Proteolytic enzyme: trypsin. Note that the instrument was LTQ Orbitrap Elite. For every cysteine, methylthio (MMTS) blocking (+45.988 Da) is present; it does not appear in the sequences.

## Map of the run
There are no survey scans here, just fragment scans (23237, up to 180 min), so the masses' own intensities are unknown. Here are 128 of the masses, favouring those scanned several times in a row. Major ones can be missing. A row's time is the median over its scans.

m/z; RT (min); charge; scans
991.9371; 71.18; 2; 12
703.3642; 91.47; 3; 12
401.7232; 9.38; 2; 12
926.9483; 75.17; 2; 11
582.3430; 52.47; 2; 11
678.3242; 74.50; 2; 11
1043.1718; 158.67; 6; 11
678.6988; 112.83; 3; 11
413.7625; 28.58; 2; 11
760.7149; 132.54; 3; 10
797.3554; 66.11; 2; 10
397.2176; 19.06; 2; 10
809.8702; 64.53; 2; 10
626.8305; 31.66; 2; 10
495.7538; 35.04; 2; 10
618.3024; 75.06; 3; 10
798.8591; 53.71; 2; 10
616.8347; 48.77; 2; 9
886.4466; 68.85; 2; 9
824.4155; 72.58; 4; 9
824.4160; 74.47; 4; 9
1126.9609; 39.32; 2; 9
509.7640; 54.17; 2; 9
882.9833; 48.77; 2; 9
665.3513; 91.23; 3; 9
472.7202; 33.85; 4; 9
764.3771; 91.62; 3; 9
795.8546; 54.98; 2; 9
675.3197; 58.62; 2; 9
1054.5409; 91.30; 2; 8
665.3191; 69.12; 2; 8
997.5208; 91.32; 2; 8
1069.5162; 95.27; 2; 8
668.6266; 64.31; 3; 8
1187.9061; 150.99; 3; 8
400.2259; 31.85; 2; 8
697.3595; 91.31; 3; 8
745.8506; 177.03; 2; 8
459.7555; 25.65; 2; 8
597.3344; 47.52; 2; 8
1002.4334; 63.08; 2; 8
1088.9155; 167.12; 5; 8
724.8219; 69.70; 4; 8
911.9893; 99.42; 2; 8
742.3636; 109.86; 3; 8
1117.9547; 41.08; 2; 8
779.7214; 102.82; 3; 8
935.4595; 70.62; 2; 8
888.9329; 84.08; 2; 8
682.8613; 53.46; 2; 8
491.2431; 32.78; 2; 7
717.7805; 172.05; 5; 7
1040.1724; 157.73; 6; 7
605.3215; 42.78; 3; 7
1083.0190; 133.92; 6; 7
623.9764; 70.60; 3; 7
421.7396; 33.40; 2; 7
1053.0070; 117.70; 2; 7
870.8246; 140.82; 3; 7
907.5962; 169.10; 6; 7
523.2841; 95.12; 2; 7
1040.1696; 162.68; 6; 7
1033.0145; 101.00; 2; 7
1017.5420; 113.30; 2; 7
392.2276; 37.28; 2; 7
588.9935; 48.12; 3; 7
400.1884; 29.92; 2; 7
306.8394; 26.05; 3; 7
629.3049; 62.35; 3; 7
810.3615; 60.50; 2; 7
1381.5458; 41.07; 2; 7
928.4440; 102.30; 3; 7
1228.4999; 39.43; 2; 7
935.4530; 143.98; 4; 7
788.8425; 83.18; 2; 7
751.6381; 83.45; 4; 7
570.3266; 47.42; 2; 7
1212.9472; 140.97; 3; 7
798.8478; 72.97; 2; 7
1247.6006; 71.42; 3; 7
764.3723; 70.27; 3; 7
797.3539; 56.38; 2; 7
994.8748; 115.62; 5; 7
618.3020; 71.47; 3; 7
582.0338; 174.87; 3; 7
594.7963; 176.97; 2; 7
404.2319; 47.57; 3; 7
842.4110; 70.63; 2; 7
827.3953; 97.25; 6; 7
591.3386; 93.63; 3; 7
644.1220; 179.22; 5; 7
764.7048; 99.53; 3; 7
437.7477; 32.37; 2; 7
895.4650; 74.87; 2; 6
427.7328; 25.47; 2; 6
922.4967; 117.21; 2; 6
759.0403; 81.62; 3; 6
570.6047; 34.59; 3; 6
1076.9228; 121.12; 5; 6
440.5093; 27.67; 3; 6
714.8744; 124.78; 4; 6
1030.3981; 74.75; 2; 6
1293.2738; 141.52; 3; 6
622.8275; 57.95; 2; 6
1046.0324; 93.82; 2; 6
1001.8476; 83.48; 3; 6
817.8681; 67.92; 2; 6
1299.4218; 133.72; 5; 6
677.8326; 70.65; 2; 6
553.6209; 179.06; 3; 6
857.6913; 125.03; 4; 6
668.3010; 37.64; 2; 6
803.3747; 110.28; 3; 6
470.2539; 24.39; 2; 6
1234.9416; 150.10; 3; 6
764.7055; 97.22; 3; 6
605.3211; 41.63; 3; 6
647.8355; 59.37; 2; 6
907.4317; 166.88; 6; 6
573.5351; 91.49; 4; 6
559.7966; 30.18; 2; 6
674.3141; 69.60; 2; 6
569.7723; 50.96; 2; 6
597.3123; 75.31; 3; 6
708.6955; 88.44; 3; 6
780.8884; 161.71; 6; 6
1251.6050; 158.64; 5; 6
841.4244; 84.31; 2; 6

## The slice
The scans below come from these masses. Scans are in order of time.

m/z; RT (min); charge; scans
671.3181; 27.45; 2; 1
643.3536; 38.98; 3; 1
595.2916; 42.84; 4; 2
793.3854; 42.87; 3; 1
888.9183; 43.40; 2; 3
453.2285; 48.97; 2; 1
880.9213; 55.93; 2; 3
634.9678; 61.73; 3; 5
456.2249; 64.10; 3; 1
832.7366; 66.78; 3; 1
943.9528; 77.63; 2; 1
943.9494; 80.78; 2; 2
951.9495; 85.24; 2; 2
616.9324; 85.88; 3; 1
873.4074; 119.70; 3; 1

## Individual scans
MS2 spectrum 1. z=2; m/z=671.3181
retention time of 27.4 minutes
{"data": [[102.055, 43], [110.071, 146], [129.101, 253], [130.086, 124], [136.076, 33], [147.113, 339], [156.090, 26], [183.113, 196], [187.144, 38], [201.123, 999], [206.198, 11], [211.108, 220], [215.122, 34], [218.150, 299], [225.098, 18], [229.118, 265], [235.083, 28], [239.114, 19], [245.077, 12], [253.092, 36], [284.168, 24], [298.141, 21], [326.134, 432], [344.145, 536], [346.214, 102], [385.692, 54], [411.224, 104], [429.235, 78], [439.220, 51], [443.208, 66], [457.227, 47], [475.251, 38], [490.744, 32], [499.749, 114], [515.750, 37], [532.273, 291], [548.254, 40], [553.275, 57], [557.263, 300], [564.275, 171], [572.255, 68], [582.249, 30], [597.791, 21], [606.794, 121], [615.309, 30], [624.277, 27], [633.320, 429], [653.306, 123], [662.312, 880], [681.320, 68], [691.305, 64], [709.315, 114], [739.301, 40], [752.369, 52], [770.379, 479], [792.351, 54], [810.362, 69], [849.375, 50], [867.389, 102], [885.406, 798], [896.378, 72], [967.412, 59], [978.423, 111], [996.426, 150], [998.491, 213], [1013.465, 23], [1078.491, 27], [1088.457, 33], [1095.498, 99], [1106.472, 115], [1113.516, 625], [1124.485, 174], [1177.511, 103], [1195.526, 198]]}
Fragment matches:
147.113  y1+ +K
218.150  y2+ +A
475.251  y4+ +EQ
532.273  y5+ +G
633.320  y6+ +T
770.379  y7+ +H
385.692  y7++
885.406  y8+ +D
443.208  y8++
998.491  y9+ +I
499.749  y9++
1113.516  y10+ +D
557.263  y10++
606.794  y11++ +V
229.118  b2+ +EV
344.145  b3+ +D
457.227  b4+ +I
572.255  b5+ +D
709.315  b6+ +H
810.362  b7+ +T
867.389  b8+ +G
996.426  b9+ +E
1124.485  b10+ +Q
1195.526  b11+ +A
129.101  y1-H2O+
130.086  y1-NH3+
615.309  y6-H2O+
752.369  y7-H2O+
490.744  y9-H2O++
1095.498  y10-H2O+
548.254  y10-H2O++
597.791  y11-H2O++
211.108  b2-H2O+
326.134  b3-H2O+
439.220  b4-H2O+
691.305  b6-H2O+
792.351  b7-H2O+
849.375  b8-H2O+
978.423  b9-H2O+
1106.472  b10-H2O+
1177.511  b11-H2O+
102.055  a1+
201.123  a2+
429.235  a4+
681.320  a6+
662.312  parent-H2O++
225.098  int(DH-CO)
239.114  int(HT)
253.092  int(DH)
110.071  H immonium
Best match: EVDIDHTGEQAK
Match confidence: 99%

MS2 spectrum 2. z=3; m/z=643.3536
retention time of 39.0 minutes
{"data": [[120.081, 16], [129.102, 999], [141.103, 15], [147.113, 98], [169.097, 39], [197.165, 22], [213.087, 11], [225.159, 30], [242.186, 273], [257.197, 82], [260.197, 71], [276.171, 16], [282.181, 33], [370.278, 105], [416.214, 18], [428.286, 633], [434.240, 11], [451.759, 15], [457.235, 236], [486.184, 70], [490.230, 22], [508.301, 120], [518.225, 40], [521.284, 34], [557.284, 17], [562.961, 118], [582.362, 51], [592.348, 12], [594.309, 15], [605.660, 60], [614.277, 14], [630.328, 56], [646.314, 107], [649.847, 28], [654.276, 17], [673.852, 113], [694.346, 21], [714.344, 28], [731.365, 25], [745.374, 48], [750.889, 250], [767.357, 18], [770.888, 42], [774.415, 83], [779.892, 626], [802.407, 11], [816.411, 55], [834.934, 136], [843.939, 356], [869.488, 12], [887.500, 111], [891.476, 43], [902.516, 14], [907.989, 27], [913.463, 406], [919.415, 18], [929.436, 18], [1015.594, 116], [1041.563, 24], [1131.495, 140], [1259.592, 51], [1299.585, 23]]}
Fragment matches:
147.113  y1+ +K
260.197  y2+ +I
428.286  y4+ +PA
745.374  y7+ +DSD
816.411  y8+ +A
913.463  y9+ +P
457.235  y9++
1041.563  y10+ +K
521.284  y10++
673.852  y13++ +TGF
731.365  y14++ +D
779.892  y15++ +P
843.939  y16++ +K
562.961  y16+++
907.989  y17++ +K
605.660  y17+++
242.186  b2+ +LK
370.278  b3+ +K
582.362  b5+ +PD
887.500  b8+ +TGF
1015.594  b9+ +K
508.301  b9++
592.348  b11++ +PA
750.889  b14++ +DSD
834.934  b16++ +PA
891.476  b17++ +I
129.102  y1-H2O+
770.888  y15-H2O++
225.159  b2-NH3+
869.488  b8-H2O+
141.103  int(PA-CO)
169.097  int(PA)
213.087  int(PD)
257.197  int(KK)
276.171  int(FK)
282.181  int(PAI)
434.240  int(TGFK)
486.184  int(PADSD)
518.225  int(PDTGF)
120.081  F immonium
Best match: LKKPDTGFKPADSDPAIK
Match confidence: 99%

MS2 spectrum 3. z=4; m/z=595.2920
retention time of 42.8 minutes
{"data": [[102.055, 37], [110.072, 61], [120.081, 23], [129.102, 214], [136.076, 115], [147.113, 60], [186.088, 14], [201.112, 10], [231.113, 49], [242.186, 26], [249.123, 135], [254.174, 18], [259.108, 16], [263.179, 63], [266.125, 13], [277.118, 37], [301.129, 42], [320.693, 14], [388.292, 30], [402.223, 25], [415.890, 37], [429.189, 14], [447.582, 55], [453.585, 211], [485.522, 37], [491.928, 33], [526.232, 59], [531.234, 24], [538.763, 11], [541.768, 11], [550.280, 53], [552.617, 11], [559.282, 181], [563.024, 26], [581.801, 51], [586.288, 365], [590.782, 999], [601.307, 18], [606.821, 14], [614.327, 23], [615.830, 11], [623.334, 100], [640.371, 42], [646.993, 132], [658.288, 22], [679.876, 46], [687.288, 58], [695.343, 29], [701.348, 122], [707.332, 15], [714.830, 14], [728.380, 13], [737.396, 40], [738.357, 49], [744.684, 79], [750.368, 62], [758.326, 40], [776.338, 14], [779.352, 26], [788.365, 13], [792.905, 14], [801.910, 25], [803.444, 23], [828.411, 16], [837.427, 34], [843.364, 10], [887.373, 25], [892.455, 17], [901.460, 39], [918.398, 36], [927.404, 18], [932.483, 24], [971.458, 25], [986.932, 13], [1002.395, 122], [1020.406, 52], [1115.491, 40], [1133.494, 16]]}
Fragment matches:
147.113  y1+ +K
388.292  y3+ +LK
263.179  y4++ +H
320.693  y5++ +D
803.444  y6+ +Y
402.223  y6++
932.483  y7+ +E
559.282  y9++ +GQ
623.334  y10++ +K
415.890  y10+++
679.876  y11++ +L
453.585  y11+++
737.396  y12++ +D
491.928  y12+++
801.910  y13++ +E
837.427  y14++ +A
901.460  y15++ +Q
601.307  y15+++
646.993  y16+++ +H
701.348  y17+++ +Y
750.368  y18+++ +F
277.118  b2+ +EF
776.338  b6+
1020.406  b8+ +ED
1133.494  b9+ +L
927.404  b15++
744.684  b18+++ +HLK
129.102  y1-H2O+
550.280  y9-H2O++
614.327  y10-H2O++
728.380  y12-H2O++
792.905  y13-H2O++
892.455  y15-H2O++
259.108  b2-H2O+
687.288  b5-H2O+
758.326  b6-H2O+
887.373  b7-H2O+
1002.395  b8-H2O+
714.830  b12-H2O++
779.352  b13-H2O++
918.398  b15-H2O++
986.932  b16-H2O++
102.055  a1+
249.123  a2+
590.782  parent-H2O++++
186.088  int(GQ)
242.186  int(LK)
266.125  int(HQ)
301.129  int(YH)
429.189  int(YHQ)
110.072  H immonium
120.081  F immonium
136.076  Y immonium
Best match: EFYHQAEDLKGQEYDHLKK
Match confidence: 99%

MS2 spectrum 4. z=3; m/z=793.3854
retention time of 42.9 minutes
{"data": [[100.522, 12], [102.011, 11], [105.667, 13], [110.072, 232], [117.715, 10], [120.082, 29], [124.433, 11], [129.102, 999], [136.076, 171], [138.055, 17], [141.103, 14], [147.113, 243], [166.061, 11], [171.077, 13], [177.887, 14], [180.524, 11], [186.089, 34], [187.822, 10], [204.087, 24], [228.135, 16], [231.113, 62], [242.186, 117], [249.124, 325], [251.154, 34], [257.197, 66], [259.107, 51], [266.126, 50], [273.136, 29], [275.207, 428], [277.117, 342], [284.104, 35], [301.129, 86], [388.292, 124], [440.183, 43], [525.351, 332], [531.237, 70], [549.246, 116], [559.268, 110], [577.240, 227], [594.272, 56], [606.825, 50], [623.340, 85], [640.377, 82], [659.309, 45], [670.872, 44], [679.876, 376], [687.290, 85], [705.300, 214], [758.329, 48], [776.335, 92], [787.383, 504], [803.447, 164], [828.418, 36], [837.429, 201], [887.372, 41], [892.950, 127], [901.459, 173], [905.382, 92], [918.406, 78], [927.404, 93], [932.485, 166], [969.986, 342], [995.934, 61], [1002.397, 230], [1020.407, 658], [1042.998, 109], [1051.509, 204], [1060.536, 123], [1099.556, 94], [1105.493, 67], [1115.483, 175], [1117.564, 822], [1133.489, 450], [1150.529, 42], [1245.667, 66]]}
The same neutral mass as scan 3, in a different charge state and at about the same time. Recurring here: that scan's y1+, y3+, y6+, y7+, y10++, y11++, y14++ and y15++.
Fragment matches:
147.113  y1+ +K
275.207  y2+ +K
388.292  y3+ +L
525.351  y4+ +H
640.377  y5+ +D
803.447  y6+ +Y
932.485  y7+ +E
1060.536  y8+ +Q
1117.564  y9+ +G
1245.667  y10+ +K
623.340  y10++
679.876  y11++ +L
837.429  y14++ +AED
901.459  y15++ +Q
969.986  y16++ +H
1051.509  y17++ +Y
277.117  b2+ +EF
440.183  b3+ +Y
577.240  b4+ +H
705.300  b5+ +Q
776.335  b6+ +A
905.382  b7+ +E
1020.407  b8+ +D
1133.489  b9+ +L
927.404  b15++
995.934  b16++ +H
129.102  y1-H2O+
257.197  y2-H2O+
1099.556  y9-H2O+
670.872  y11-H2O++
828.418  y14-H2O++
892.950  y15-NH3++
1042.998  y17-NH3++
259.107  b2-H2O+
687.290  b5-H2O+
758.329  b6-H2O+
887.372  b7-H2O+
1002.397  b8-H2O+
1115.483  b9-H2O+
918.406  b15-H2O++
249.124  a2+
549.246  a4+
1105.493  a9+
787.383  parent-H2O+++
186.089  int(GQ)
242.186  int(LK)
266.126  int(HQ)
273.136  int(YH-CO)
301.129  int(YH)
110.072  H immonium
120.082  F immonium
136.076  Y immonium
Best match: EFYHQAEDLKGQEYDHLKK
Match confidence: 99%

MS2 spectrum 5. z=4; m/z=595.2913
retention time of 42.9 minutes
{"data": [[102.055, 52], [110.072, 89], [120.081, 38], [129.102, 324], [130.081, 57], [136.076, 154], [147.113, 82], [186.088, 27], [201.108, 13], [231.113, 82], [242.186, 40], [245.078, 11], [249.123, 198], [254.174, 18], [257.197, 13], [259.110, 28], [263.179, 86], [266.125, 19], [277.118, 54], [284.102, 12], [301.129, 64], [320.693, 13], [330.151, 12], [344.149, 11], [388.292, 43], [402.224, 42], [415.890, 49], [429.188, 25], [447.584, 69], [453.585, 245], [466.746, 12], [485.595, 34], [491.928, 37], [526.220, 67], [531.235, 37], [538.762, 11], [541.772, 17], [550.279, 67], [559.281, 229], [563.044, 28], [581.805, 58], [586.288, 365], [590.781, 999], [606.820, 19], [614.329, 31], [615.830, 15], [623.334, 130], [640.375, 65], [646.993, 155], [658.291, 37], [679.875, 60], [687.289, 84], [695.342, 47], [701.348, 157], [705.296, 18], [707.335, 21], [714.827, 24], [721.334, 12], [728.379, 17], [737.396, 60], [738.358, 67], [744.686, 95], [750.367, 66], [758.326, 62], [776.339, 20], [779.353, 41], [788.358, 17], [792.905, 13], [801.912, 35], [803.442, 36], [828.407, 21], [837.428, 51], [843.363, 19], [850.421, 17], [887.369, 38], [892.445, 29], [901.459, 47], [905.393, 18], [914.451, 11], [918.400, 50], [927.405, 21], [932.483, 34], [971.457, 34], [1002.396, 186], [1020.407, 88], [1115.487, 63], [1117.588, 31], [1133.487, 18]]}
Same neutral mass as scan 4, in a different charge state and at about the same time. The peaks in common include scan 4's y3+, y5+, y6+, y7+, y10++, y11++, y14++ and y15++.
Fragment matches:
147.113  y1+ +K
388.292  y3+ +LK
263.179  y4++ +H
640.375  y5+ +D
320.693  y5++
803.442  y6+ +Y
402.224  y6++
932.483  y7+ +E
466.746  y7++
559.281  y9++ +GQ
623.334  y10++ +K
415.890  y10+++
679.875  y11++ +L
453.585  y11+++
737.396  y12++ +D
491.928  y12+++
801.912  y13++ +E
837.428  y14++ +A
901.459  y15++ +Q
646.993  y16+++ +H
701.348  y17+++ +Y
750.367  y18+++ +F
277.118  b2+ +EF
705.296  b5+ +YHQ
776.339  b6+ +A
1020.407  b8+ +ED
1133.487  b9+ +L
788.358  b13++
927.405  b15++ +YD
744.686  b18+++ +HLK
129.102  y1-H2O+
257.197  y2-H2O+
550.279  y9-H2O++
614.329  y10-H2O++
728.379  y12-H2O++
792.905  y13-H2O++
892.445  y15-H2O++
259.110  b2-H2O+
687.289  b5-H2O+
344.149  b5-H2O++
758.326  b6-H2O+
887.369  b7-H2O+
1002.396  b8-H2O+
1115.487  b9-H2O+
714.827  b12-H2O++
779.353  b13-H2O++
918.400  b15-H2O++
102.055  a1+
249.123  a2+
186.088  int(GQ)
242.186  int(LK)
245.078  int(ED)
266.125  int(HQ)
301.129  int(YH)
429.188  int(YHQ)
110.072  H immonium
120.081  F immonium
136.076  Y immonium
Best match: EFYHQAEDLKGQEYDHLKK
Match confidence: 99%

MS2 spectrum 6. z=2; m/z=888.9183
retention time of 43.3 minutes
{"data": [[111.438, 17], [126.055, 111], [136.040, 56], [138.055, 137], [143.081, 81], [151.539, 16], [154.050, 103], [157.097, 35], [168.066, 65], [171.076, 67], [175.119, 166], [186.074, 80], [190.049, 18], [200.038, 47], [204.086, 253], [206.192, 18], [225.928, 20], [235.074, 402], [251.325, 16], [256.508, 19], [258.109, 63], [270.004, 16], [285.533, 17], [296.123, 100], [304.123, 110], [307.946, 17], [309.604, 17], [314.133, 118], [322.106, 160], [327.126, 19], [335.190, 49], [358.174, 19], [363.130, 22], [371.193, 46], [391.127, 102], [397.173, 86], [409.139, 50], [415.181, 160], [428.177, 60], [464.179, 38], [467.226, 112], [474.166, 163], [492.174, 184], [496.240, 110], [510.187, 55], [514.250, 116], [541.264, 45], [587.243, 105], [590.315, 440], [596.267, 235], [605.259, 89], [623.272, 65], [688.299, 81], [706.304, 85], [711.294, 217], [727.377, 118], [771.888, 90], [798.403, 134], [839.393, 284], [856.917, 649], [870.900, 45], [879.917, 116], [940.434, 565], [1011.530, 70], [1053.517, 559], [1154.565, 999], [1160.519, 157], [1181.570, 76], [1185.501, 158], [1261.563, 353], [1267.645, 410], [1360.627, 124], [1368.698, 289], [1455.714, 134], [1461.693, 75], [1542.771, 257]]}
Fragment matches:
175.119  y1+ +R
467.226  y3+ +YE
596.267  y4+ +E
711.294  y5+ +D
839.393  y6+ +K
940.434  y7+ +T
1053.517  y8+ +L
1154.565  y9+ +T
1267.645  y10+ +L
1368.698  y11+ +T
1455.714  y12+ +S
1542.771  y13+ +S
771.888  y13++
235.074  b2+ +SM[Oxidation]
322.106  b3+ +S
409.139  b4+ +S
510.187  b5+ +T
623.272  b6+ +L
1181.570  b11+
171.076  b2-CH4SO+
258.109  b3-CH4SO+
391.127  b4-H2O+
492.174  b5-H2O+
605.259  b6-H2O+
706.304  b7-H2O+
856.917  parent-CH4SO++
879.917  parent-H2O++
Best match: SM[Oxidation]SSTLTLTKDEYER
Match confidence: 99%

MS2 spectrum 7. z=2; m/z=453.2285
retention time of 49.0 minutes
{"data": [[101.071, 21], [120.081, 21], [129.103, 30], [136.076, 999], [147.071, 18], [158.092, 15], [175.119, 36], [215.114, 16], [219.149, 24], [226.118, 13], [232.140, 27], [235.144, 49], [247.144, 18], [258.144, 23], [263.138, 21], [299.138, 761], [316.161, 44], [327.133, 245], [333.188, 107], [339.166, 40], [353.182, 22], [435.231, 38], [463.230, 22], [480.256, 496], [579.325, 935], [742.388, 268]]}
Fragment matches:
175.119  y1+ +R
232.140  y2+ +G
333.188  y3+ +T
480.256  y4+ +F
579.325  y5+ +V
742.388  y6+ +Y
327.133  b2+ +YY
158.092  y1-NH3+
215.114  y2-NH3+
316.161  y3-NH3+
463.230  y4-NH3+
299.138  a2+
219.149  int(VF-CO)
235.144  int(YV-CO)
247.144  int(VF)
263.138  int(YV)
120.081  F immonium
136.076  Y immonium
Best match: YYVFTGR
Match confidence: 99%

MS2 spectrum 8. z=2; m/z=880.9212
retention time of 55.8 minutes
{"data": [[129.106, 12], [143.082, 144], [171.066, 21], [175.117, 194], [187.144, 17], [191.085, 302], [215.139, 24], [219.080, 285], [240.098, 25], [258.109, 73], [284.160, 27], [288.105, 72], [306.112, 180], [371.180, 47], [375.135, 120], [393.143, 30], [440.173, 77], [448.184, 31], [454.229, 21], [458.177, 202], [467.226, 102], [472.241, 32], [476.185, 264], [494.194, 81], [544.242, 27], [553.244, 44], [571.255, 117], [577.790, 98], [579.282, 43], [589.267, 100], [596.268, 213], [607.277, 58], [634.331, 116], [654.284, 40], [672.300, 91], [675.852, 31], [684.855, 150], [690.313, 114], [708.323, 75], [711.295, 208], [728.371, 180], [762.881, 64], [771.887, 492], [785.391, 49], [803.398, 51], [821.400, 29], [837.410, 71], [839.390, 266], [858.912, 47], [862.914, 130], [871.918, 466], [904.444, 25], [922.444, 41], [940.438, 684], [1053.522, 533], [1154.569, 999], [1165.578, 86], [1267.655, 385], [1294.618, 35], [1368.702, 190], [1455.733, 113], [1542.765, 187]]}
Relative to scan 6, the neutral mass is about 15.99 Da lighter. Recurring here: scan 6's y7+, y8+, y9+, y10+, y11+, y12+, y13+ and y13++. Moved by the same mass: that scan's b2+ to 219.080, b3+ to 306.112, b4+ to 393.143, b5+ to 494.194, b6+ to 607.277.
Fragment matches:
175.117  y1+ +R
467.226  y3+ +YE
596.268  y4+ +E
711.295  y5+ +D
839.390  y6+ +K
940.438  y7+ +T
1053.522  y8+ +L
1154.569  y9+ +T
577.790  y9++
1267.655  y10+ +L
634.331  y10++
1368.702  y11+ +T
684.855  y11++
1455.733  y12+ +S
728.371  y12++
1542.765  y13+ +S
771.887  y13++
837.410  y14++ +M
219.080  b2+ +SM
306.112  b3+ +S
393.143  b4+ +S
494.194  b5+ +T
607.277  b6+ +L
708.323  b7+ +T
821.400  b8+ +L
1165.578  b11+ +TKD
1294.618  b12+ +E
675.852  y11-H2O++
762.881  y13-H2O++
288.105  b3-H2O+
375.135  b4-H2O+
476.185  b5-H2O+
589.267  b6-H2O+
690.313  b7-H2O+
803.398  b8-H2O+
904.444  b9-H2O+
191.085  a2+
579.282  a6+
871.918  parent-H2O++
187.144  int(TL-CO)
215.139  int(TL)
Best match: SMSSTLTLTKDEYER
Match confidence: 99%

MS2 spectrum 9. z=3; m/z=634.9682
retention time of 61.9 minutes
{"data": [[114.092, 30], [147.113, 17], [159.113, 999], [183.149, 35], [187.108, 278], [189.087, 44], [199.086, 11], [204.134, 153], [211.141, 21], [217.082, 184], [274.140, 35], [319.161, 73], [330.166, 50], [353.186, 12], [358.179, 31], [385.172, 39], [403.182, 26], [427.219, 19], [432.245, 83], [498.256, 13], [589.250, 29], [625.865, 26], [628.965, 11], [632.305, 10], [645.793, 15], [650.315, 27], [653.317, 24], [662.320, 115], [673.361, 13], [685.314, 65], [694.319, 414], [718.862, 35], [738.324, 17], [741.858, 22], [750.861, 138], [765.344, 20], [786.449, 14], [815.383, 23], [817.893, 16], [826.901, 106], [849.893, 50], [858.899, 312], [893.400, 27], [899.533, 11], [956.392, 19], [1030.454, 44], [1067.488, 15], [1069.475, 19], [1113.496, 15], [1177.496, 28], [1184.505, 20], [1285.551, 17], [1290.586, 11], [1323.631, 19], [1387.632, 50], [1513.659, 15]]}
Fragment matches:
147.113  y1+ +K
189.087  y3++ +N[Deamidated]D
1290.586  y10+
645.793  y10++
1387.632  y11+ +P
694.319  y11++
750.861  y12++ +I
403.182  b4+
1323.631  y11-CH4SO+
662.320  y11-CH4SO++
685.314  y11-H2O++
718.862  y12-CH4SO++
741.858  y12-H2O++
385.172  b4-H2O+
498.256  b5-H2O+
187.108  a2+
274.140  a3+
628.965  parent-H2O+++
Best match: VDSTIPFEFMM[Oxidation]LVN[Deamidated]DK
Match confidence: 25%
Also possible: VDSTIPFEFM[Oxidation]MLVN[Deamidated]DK - 25%

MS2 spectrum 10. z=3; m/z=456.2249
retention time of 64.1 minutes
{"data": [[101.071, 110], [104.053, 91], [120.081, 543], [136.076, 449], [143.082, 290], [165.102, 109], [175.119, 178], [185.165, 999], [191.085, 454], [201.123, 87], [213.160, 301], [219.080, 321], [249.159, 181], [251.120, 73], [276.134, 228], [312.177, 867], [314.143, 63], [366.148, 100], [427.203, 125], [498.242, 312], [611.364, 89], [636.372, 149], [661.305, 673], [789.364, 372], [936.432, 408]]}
Fragment matches:
175.119  y1+ +R
312.177  y2+ +H
427.203  y3+ +D
498.242  y4+ +A
661.305  y5+ +Y
789.364  y6+ +Q
936.432  y7+ +F
213.160  b2+ +VL
185.165  a2+
191.085  int(SM-CO)
201.123  int(LS)
219.080  int(SM)
276.134  int(FQ)
366.148  int(SMF)
101.071  Q immonium
104.053  M immonium
120.081  F immonium
136.076  Y immonium
Best match: VLSMFQYADHR
Match confidence: 99%

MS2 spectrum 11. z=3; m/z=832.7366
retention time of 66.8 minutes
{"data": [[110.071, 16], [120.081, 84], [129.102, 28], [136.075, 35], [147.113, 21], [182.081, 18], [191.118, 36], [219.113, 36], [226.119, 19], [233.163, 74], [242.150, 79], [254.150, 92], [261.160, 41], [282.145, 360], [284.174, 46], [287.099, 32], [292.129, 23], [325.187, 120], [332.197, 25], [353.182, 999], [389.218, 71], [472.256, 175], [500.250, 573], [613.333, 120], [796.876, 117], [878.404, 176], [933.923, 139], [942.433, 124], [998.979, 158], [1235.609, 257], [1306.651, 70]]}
Fragment matches:
147.113  y1+ +K
284.174  y2+ +H
1235.609  y11+
1306.651  y12+ +A
796.876  y15++ +GND
878.404  y16++ +Y
942.433  y17++ +Q
998.979  y18++ +I
282.145  b3+ +[Gln->pyro-Glu]-QAV
353.182  b4+ +A
500.250  b5+ +F
613.333  b6+ +I
129.102  y1-H2O+
933.923  y17-NH3++
254.150  a3+
325.187  a4+
472.256  a5+
191.118  int(AF-CO)
219.113  int(AF)
226.119  int(PQ)
233.163  int(FI-CO)
242.150  int(IQ)
261.160  int(FI)
287.099  int(GND)
292.129  int(QY)
332.197  int(AFI)
389.218  int(FIQ)
110.071  H immonium
120.081  F immonium
136.075  Y immonium
Best match: [Gln->pyro-Glu]-QAVAFIQYGNDAPQTATHSTQHK
Match confidence: 90%

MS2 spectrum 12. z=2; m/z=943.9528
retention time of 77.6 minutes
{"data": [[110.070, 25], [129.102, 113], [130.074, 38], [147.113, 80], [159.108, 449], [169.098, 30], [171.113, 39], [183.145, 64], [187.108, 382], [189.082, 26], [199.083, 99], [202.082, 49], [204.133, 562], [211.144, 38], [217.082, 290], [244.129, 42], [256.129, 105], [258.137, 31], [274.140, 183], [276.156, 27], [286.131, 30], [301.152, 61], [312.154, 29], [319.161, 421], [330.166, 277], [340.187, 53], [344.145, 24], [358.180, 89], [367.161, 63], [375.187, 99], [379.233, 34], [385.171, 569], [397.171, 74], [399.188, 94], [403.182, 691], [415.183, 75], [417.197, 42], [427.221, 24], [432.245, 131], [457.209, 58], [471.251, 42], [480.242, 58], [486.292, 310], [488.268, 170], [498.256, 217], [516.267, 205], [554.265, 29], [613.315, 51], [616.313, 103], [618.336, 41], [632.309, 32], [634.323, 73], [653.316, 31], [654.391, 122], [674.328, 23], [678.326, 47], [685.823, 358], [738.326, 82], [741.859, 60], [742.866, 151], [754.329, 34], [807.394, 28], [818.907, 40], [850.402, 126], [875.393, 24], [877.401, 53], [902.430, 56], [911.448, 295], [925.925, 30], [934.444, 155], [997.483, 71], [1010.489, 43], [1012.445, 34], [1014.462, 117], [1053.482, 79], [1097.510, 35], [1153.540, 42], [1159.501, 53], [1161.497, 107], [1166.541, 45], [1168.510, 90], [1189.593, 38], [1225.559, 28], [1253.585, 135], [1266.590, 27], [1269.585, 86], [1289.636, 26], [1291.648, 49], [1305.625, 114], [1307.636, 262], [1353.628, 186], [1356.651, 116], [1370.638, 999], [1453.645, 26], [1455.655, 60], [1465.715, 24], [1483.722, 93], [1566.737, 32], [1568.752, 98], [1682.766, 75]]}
Fragment matches:
147.113  y1+ +K
850.402  y7+
997.483  y8+ +F
1370.638  y11+ +PFE
685.823  y11++
1483.722  y12+ +I
403.182  b4+
516.267  b5+ +I
613.315  b6+ +P
129.102  y1-H2O+
244.129  y2-H2O+
1353.628  y11-NH3+
1465.715  y12-H2O+
1566.737  y13-H2O+
385.171  b4-H2O+
498.256  b5-H2O+
187.108  a2+
274.140  a3+
375.187  a4+
488.268  a5+
934.444  parent-H2O++
417.197  int(DSTI)
Best match: VDSTIPFEFMMLVNDK picked at isotope +1
Match confidence: 55%

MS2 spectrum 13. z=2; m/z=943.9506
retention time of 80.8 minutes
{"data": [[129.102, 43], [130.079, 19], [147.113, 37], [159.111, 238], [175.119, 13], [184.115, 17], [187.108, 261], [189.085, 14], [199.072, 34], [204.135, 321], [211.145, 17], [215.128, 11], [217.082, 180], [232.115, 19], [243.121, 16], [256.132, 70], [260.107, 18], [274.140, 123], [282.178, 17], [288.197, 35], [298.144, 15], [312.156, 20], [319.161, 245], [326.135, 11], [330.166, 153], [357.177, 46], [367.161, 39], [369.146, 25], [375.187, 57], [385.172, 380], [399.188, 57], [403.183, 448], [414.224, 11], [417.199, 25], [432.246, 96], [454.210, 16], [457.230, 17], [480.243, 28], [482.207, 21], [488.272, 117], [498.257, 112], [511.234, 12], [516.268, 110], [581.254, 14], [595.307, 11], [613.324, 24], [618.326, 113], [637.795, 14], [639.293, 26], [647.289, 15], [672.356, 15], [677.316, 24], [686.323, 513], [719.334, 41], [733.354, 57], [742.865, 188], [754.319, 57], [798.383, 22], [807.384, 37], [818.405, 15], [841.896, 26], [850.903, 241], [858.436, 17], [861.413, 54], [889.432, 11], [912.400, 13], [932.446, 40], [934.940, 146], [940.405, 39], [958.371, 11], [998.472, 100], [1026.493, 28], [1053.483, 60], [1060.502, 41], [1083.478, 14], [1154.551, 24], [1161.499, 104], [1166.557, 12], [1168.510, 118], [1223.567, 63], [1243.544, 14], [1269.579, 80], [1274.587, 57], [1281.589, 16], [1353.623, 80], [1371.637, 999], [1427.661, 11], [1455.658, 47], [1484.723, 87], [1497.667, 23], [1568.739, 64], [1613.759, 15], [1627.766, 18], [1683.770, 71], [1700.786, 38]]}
Fragment matches:
147.113  y1+ +K
998.472  y8+
1274.587  y10+ +FE
637.795  y10++
1371.637  y11+ +P
686.323  y11++
1484.723  y12+ +I
742.865  y12++
403.183  b4+
516.268  b5+ +I
613.324  b6+ +P
889.432  b8+ +FE
129.102  y1-H2O+
1353.623  y11-H2O+
677.316  y11-H2O++
1568.739  y13-NH3+
385.172  b4-H2O+
498.257  b5-H2O+
595.307  b6-H2O+
187.108  a2+
274.140  a3+
375.187  a4+
488.272  a5+
934.940  parent-H2O++
211.145  int(IP)
417.199  int(DSTI)
Best match: VDSTIPFEFMMLVN[Deamidated]DK
Match confidence: 20%
Also possible: VSDTIPFEFMMLVN[Deamidated]DK - 10%

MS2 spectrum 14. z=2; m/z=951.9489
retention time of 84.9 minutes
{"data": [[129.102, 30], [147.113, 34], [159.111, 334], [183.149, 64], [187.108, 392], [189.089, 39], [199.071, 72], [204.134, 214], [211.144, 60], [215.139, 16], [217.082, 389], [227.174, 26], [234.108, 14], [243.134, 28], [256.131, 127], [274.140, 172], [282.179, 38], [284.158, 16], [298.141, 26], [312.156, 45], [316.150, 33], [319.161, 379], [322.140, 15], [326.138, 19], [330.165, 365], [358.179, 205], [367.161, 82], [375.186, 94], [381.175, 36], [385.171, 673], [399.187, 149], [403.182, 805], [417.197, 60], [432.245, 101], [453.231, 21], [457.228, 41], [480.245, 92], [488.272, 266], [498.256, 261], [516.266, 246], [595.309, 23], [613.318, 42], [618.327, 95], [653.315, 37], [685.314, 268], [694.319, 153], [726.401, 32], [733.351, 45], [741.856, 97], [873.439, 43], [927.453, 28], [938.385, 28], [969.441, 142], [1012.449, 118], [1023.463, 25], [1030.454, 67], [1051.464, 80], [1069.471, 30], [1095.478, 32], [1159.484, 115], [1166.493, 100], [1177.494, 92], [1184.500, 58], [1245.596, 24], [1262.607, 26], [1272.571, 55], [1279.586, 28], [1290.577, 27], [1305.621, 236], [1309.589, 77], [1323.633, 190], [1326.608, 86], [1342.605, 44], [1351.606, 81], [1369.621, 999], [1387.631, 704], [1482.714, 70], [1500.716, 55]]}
Fragment matches: no assignments
Best match: no confident match

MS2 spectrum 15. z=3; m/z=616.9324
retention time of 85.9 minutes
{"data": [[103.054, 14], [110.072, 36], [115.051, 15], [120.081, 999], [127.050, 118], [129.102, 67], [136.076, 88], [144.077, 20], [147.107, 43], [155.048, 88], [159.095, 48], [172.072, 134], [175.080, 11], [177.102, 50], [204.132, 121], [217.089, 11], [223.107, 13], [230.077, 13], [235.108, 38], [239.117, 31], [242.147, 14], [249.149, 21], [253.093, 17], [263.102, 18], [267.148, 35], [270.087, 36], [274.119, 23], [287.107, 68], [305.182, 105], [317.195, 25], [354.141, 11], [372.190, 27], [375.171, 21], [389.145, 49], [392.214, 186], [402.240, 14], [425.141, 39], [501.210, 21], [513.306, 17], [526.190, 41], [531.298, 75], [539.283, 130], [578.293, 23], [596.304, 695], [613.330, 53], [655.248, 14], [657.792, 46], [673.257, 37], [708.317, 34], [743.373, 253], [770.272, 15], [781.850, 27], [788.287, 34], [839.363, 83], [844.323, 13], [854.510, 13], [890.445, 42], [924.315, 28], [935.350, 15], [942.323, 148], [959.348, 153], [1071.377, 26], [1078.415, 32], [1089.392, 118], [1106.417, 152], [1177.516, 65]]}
Fragment matches:
204.132  y2+ +GK
305.182  y3+ +T
392.214  y4+ +S
539.283  y5+ +F
596.304  y6+ +G
743.373  y7+ +F
372.190  y7++
890.445  y8+ +F
230.077  b2+ +ND
844.323  b7+
959.348  b8+ +D
1106.417  b9+ +F
129.102  y1-H2O+
578.293  y6-H2O+
942.323  b8-NH3+
1089.392  b9-NH3+
1078.415  a9+
235.108  int(FS)
253.093  int(HD)
263.102  int(DF)
354.141  int(THD)
501.210  int(DFTH)
110.072  H immonium
120.081  F immonium
Best match: NDFTHDNDFFGFSTGK
Match confidence: 99%

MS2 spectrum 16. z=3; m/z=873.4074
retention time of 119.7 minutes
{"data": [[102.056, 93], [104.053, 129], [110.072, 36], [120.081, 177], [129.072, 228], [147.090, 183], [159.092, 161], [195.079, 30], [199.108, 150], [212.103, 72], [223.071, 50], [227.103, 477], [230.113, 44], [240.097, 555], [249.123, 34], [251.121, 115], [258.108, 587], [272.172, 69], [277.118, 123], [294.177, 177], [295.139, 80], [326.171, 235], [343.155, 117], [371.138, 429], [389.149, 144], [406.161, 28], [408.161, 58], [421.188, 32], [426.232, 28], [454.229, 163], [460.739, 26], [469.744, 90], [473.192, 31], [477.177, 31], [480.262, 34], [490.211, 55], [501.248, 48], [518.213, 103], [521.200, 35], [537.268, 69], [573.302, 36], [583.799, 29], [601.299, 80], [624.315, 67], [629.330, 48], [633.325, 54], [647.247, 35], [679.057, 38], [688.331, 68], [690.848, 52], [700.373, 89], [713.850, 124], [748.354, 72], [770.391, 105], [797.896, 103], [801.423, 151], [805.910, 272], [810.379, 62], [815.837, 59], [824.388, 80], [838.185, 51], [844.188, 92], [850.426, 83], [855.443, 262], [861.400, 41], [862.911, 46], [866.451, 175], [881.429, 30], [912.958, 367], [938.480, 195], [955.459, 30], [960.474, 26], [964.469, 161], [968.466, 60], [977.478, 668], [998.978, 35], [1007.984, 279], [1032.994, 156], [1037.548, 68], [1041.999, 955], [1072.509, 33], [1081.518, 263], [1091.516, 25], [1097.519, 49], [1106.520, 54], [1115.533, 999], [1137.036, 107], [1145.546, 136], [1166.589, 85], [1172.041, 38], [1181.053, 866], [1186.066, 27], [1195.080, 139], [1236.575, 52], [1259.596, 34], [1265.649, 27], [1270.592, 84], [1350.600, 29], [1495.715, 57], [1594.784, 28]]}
Fragment matches:
294.177  y2+ +FK
480.262  y3+ +W
624.315  y5+ +SG
881.429  y7+ +AW
1270.592  y10+ +PEY
713.850  y11++ +R
770.391  y12++ +L
805.910  y13++ +A
855.443  y14++ +V
912.958  y15++ +D
977.478  y16++ +E
1041.999  y17++ +E
1115.533  y18++ +F
1181.053  y19++ +M
258.108  b2+ +EQ
389.149  b3+ +M
968.466  y16-H2O++
1032.994  y17-H2O++
1106.520  y18-H2O++
1172.041  y19-H2O++
240.097  b2-H2O+
371.138  b3-H2O+
647.247  b5-H2O+
102.056  a1+
230.113  a2+
199.108  int(PE-CO)
227.103  int(PE)
249.123  int(FE-CO)
277.118  int(FE)
406.161  int(FEE)
408.161  int(MFE)
421.188  int(YAW)
104.053  M immonium
120.081  F immonium
159.092  W immonium
Best match: EQMFEEDVALRPEYAWSGWFK
Match confidence: 99%

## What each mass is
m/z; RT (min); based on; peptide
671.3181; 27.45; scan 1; EVDIDHTGEQAK
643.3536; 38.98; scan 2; LKKPDTGFKPADSDPAIK
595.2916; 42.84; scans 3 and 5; EFYHQAEDLKGQEYDHLKK
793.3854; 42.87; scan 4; EFYHQAEDLKGQEYDHLKK
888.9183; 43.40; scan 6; SM[Oxidation]SSTLTLTKDEYER
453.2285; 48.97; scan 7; YYVFTGR
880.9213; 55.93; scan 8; SMSSTLTLTKDEYER
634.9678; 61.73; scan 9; VDSTIPFEFMM[Oxidation]LVN[Deamidated]DK (only a guess)
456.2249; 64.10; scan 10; VLSMFQYADHR
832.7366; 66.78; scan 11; [Gln->pyro-Glu]-QAVAFIQYGNDAPQTATHSTQHK
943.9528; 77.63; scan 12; VDSTIPFEFMMLVNDK picked at isotope +1 (uncertain)
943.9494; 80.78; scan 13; VDSTIPFEFMMLVN[Deamidated]DK (only a guess)
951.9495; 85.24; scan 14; no label
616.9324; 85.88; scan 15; NDFTHDNDFFGFSTGK
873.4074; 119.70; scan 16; EQMFEEDVALRPEYAWSGWFK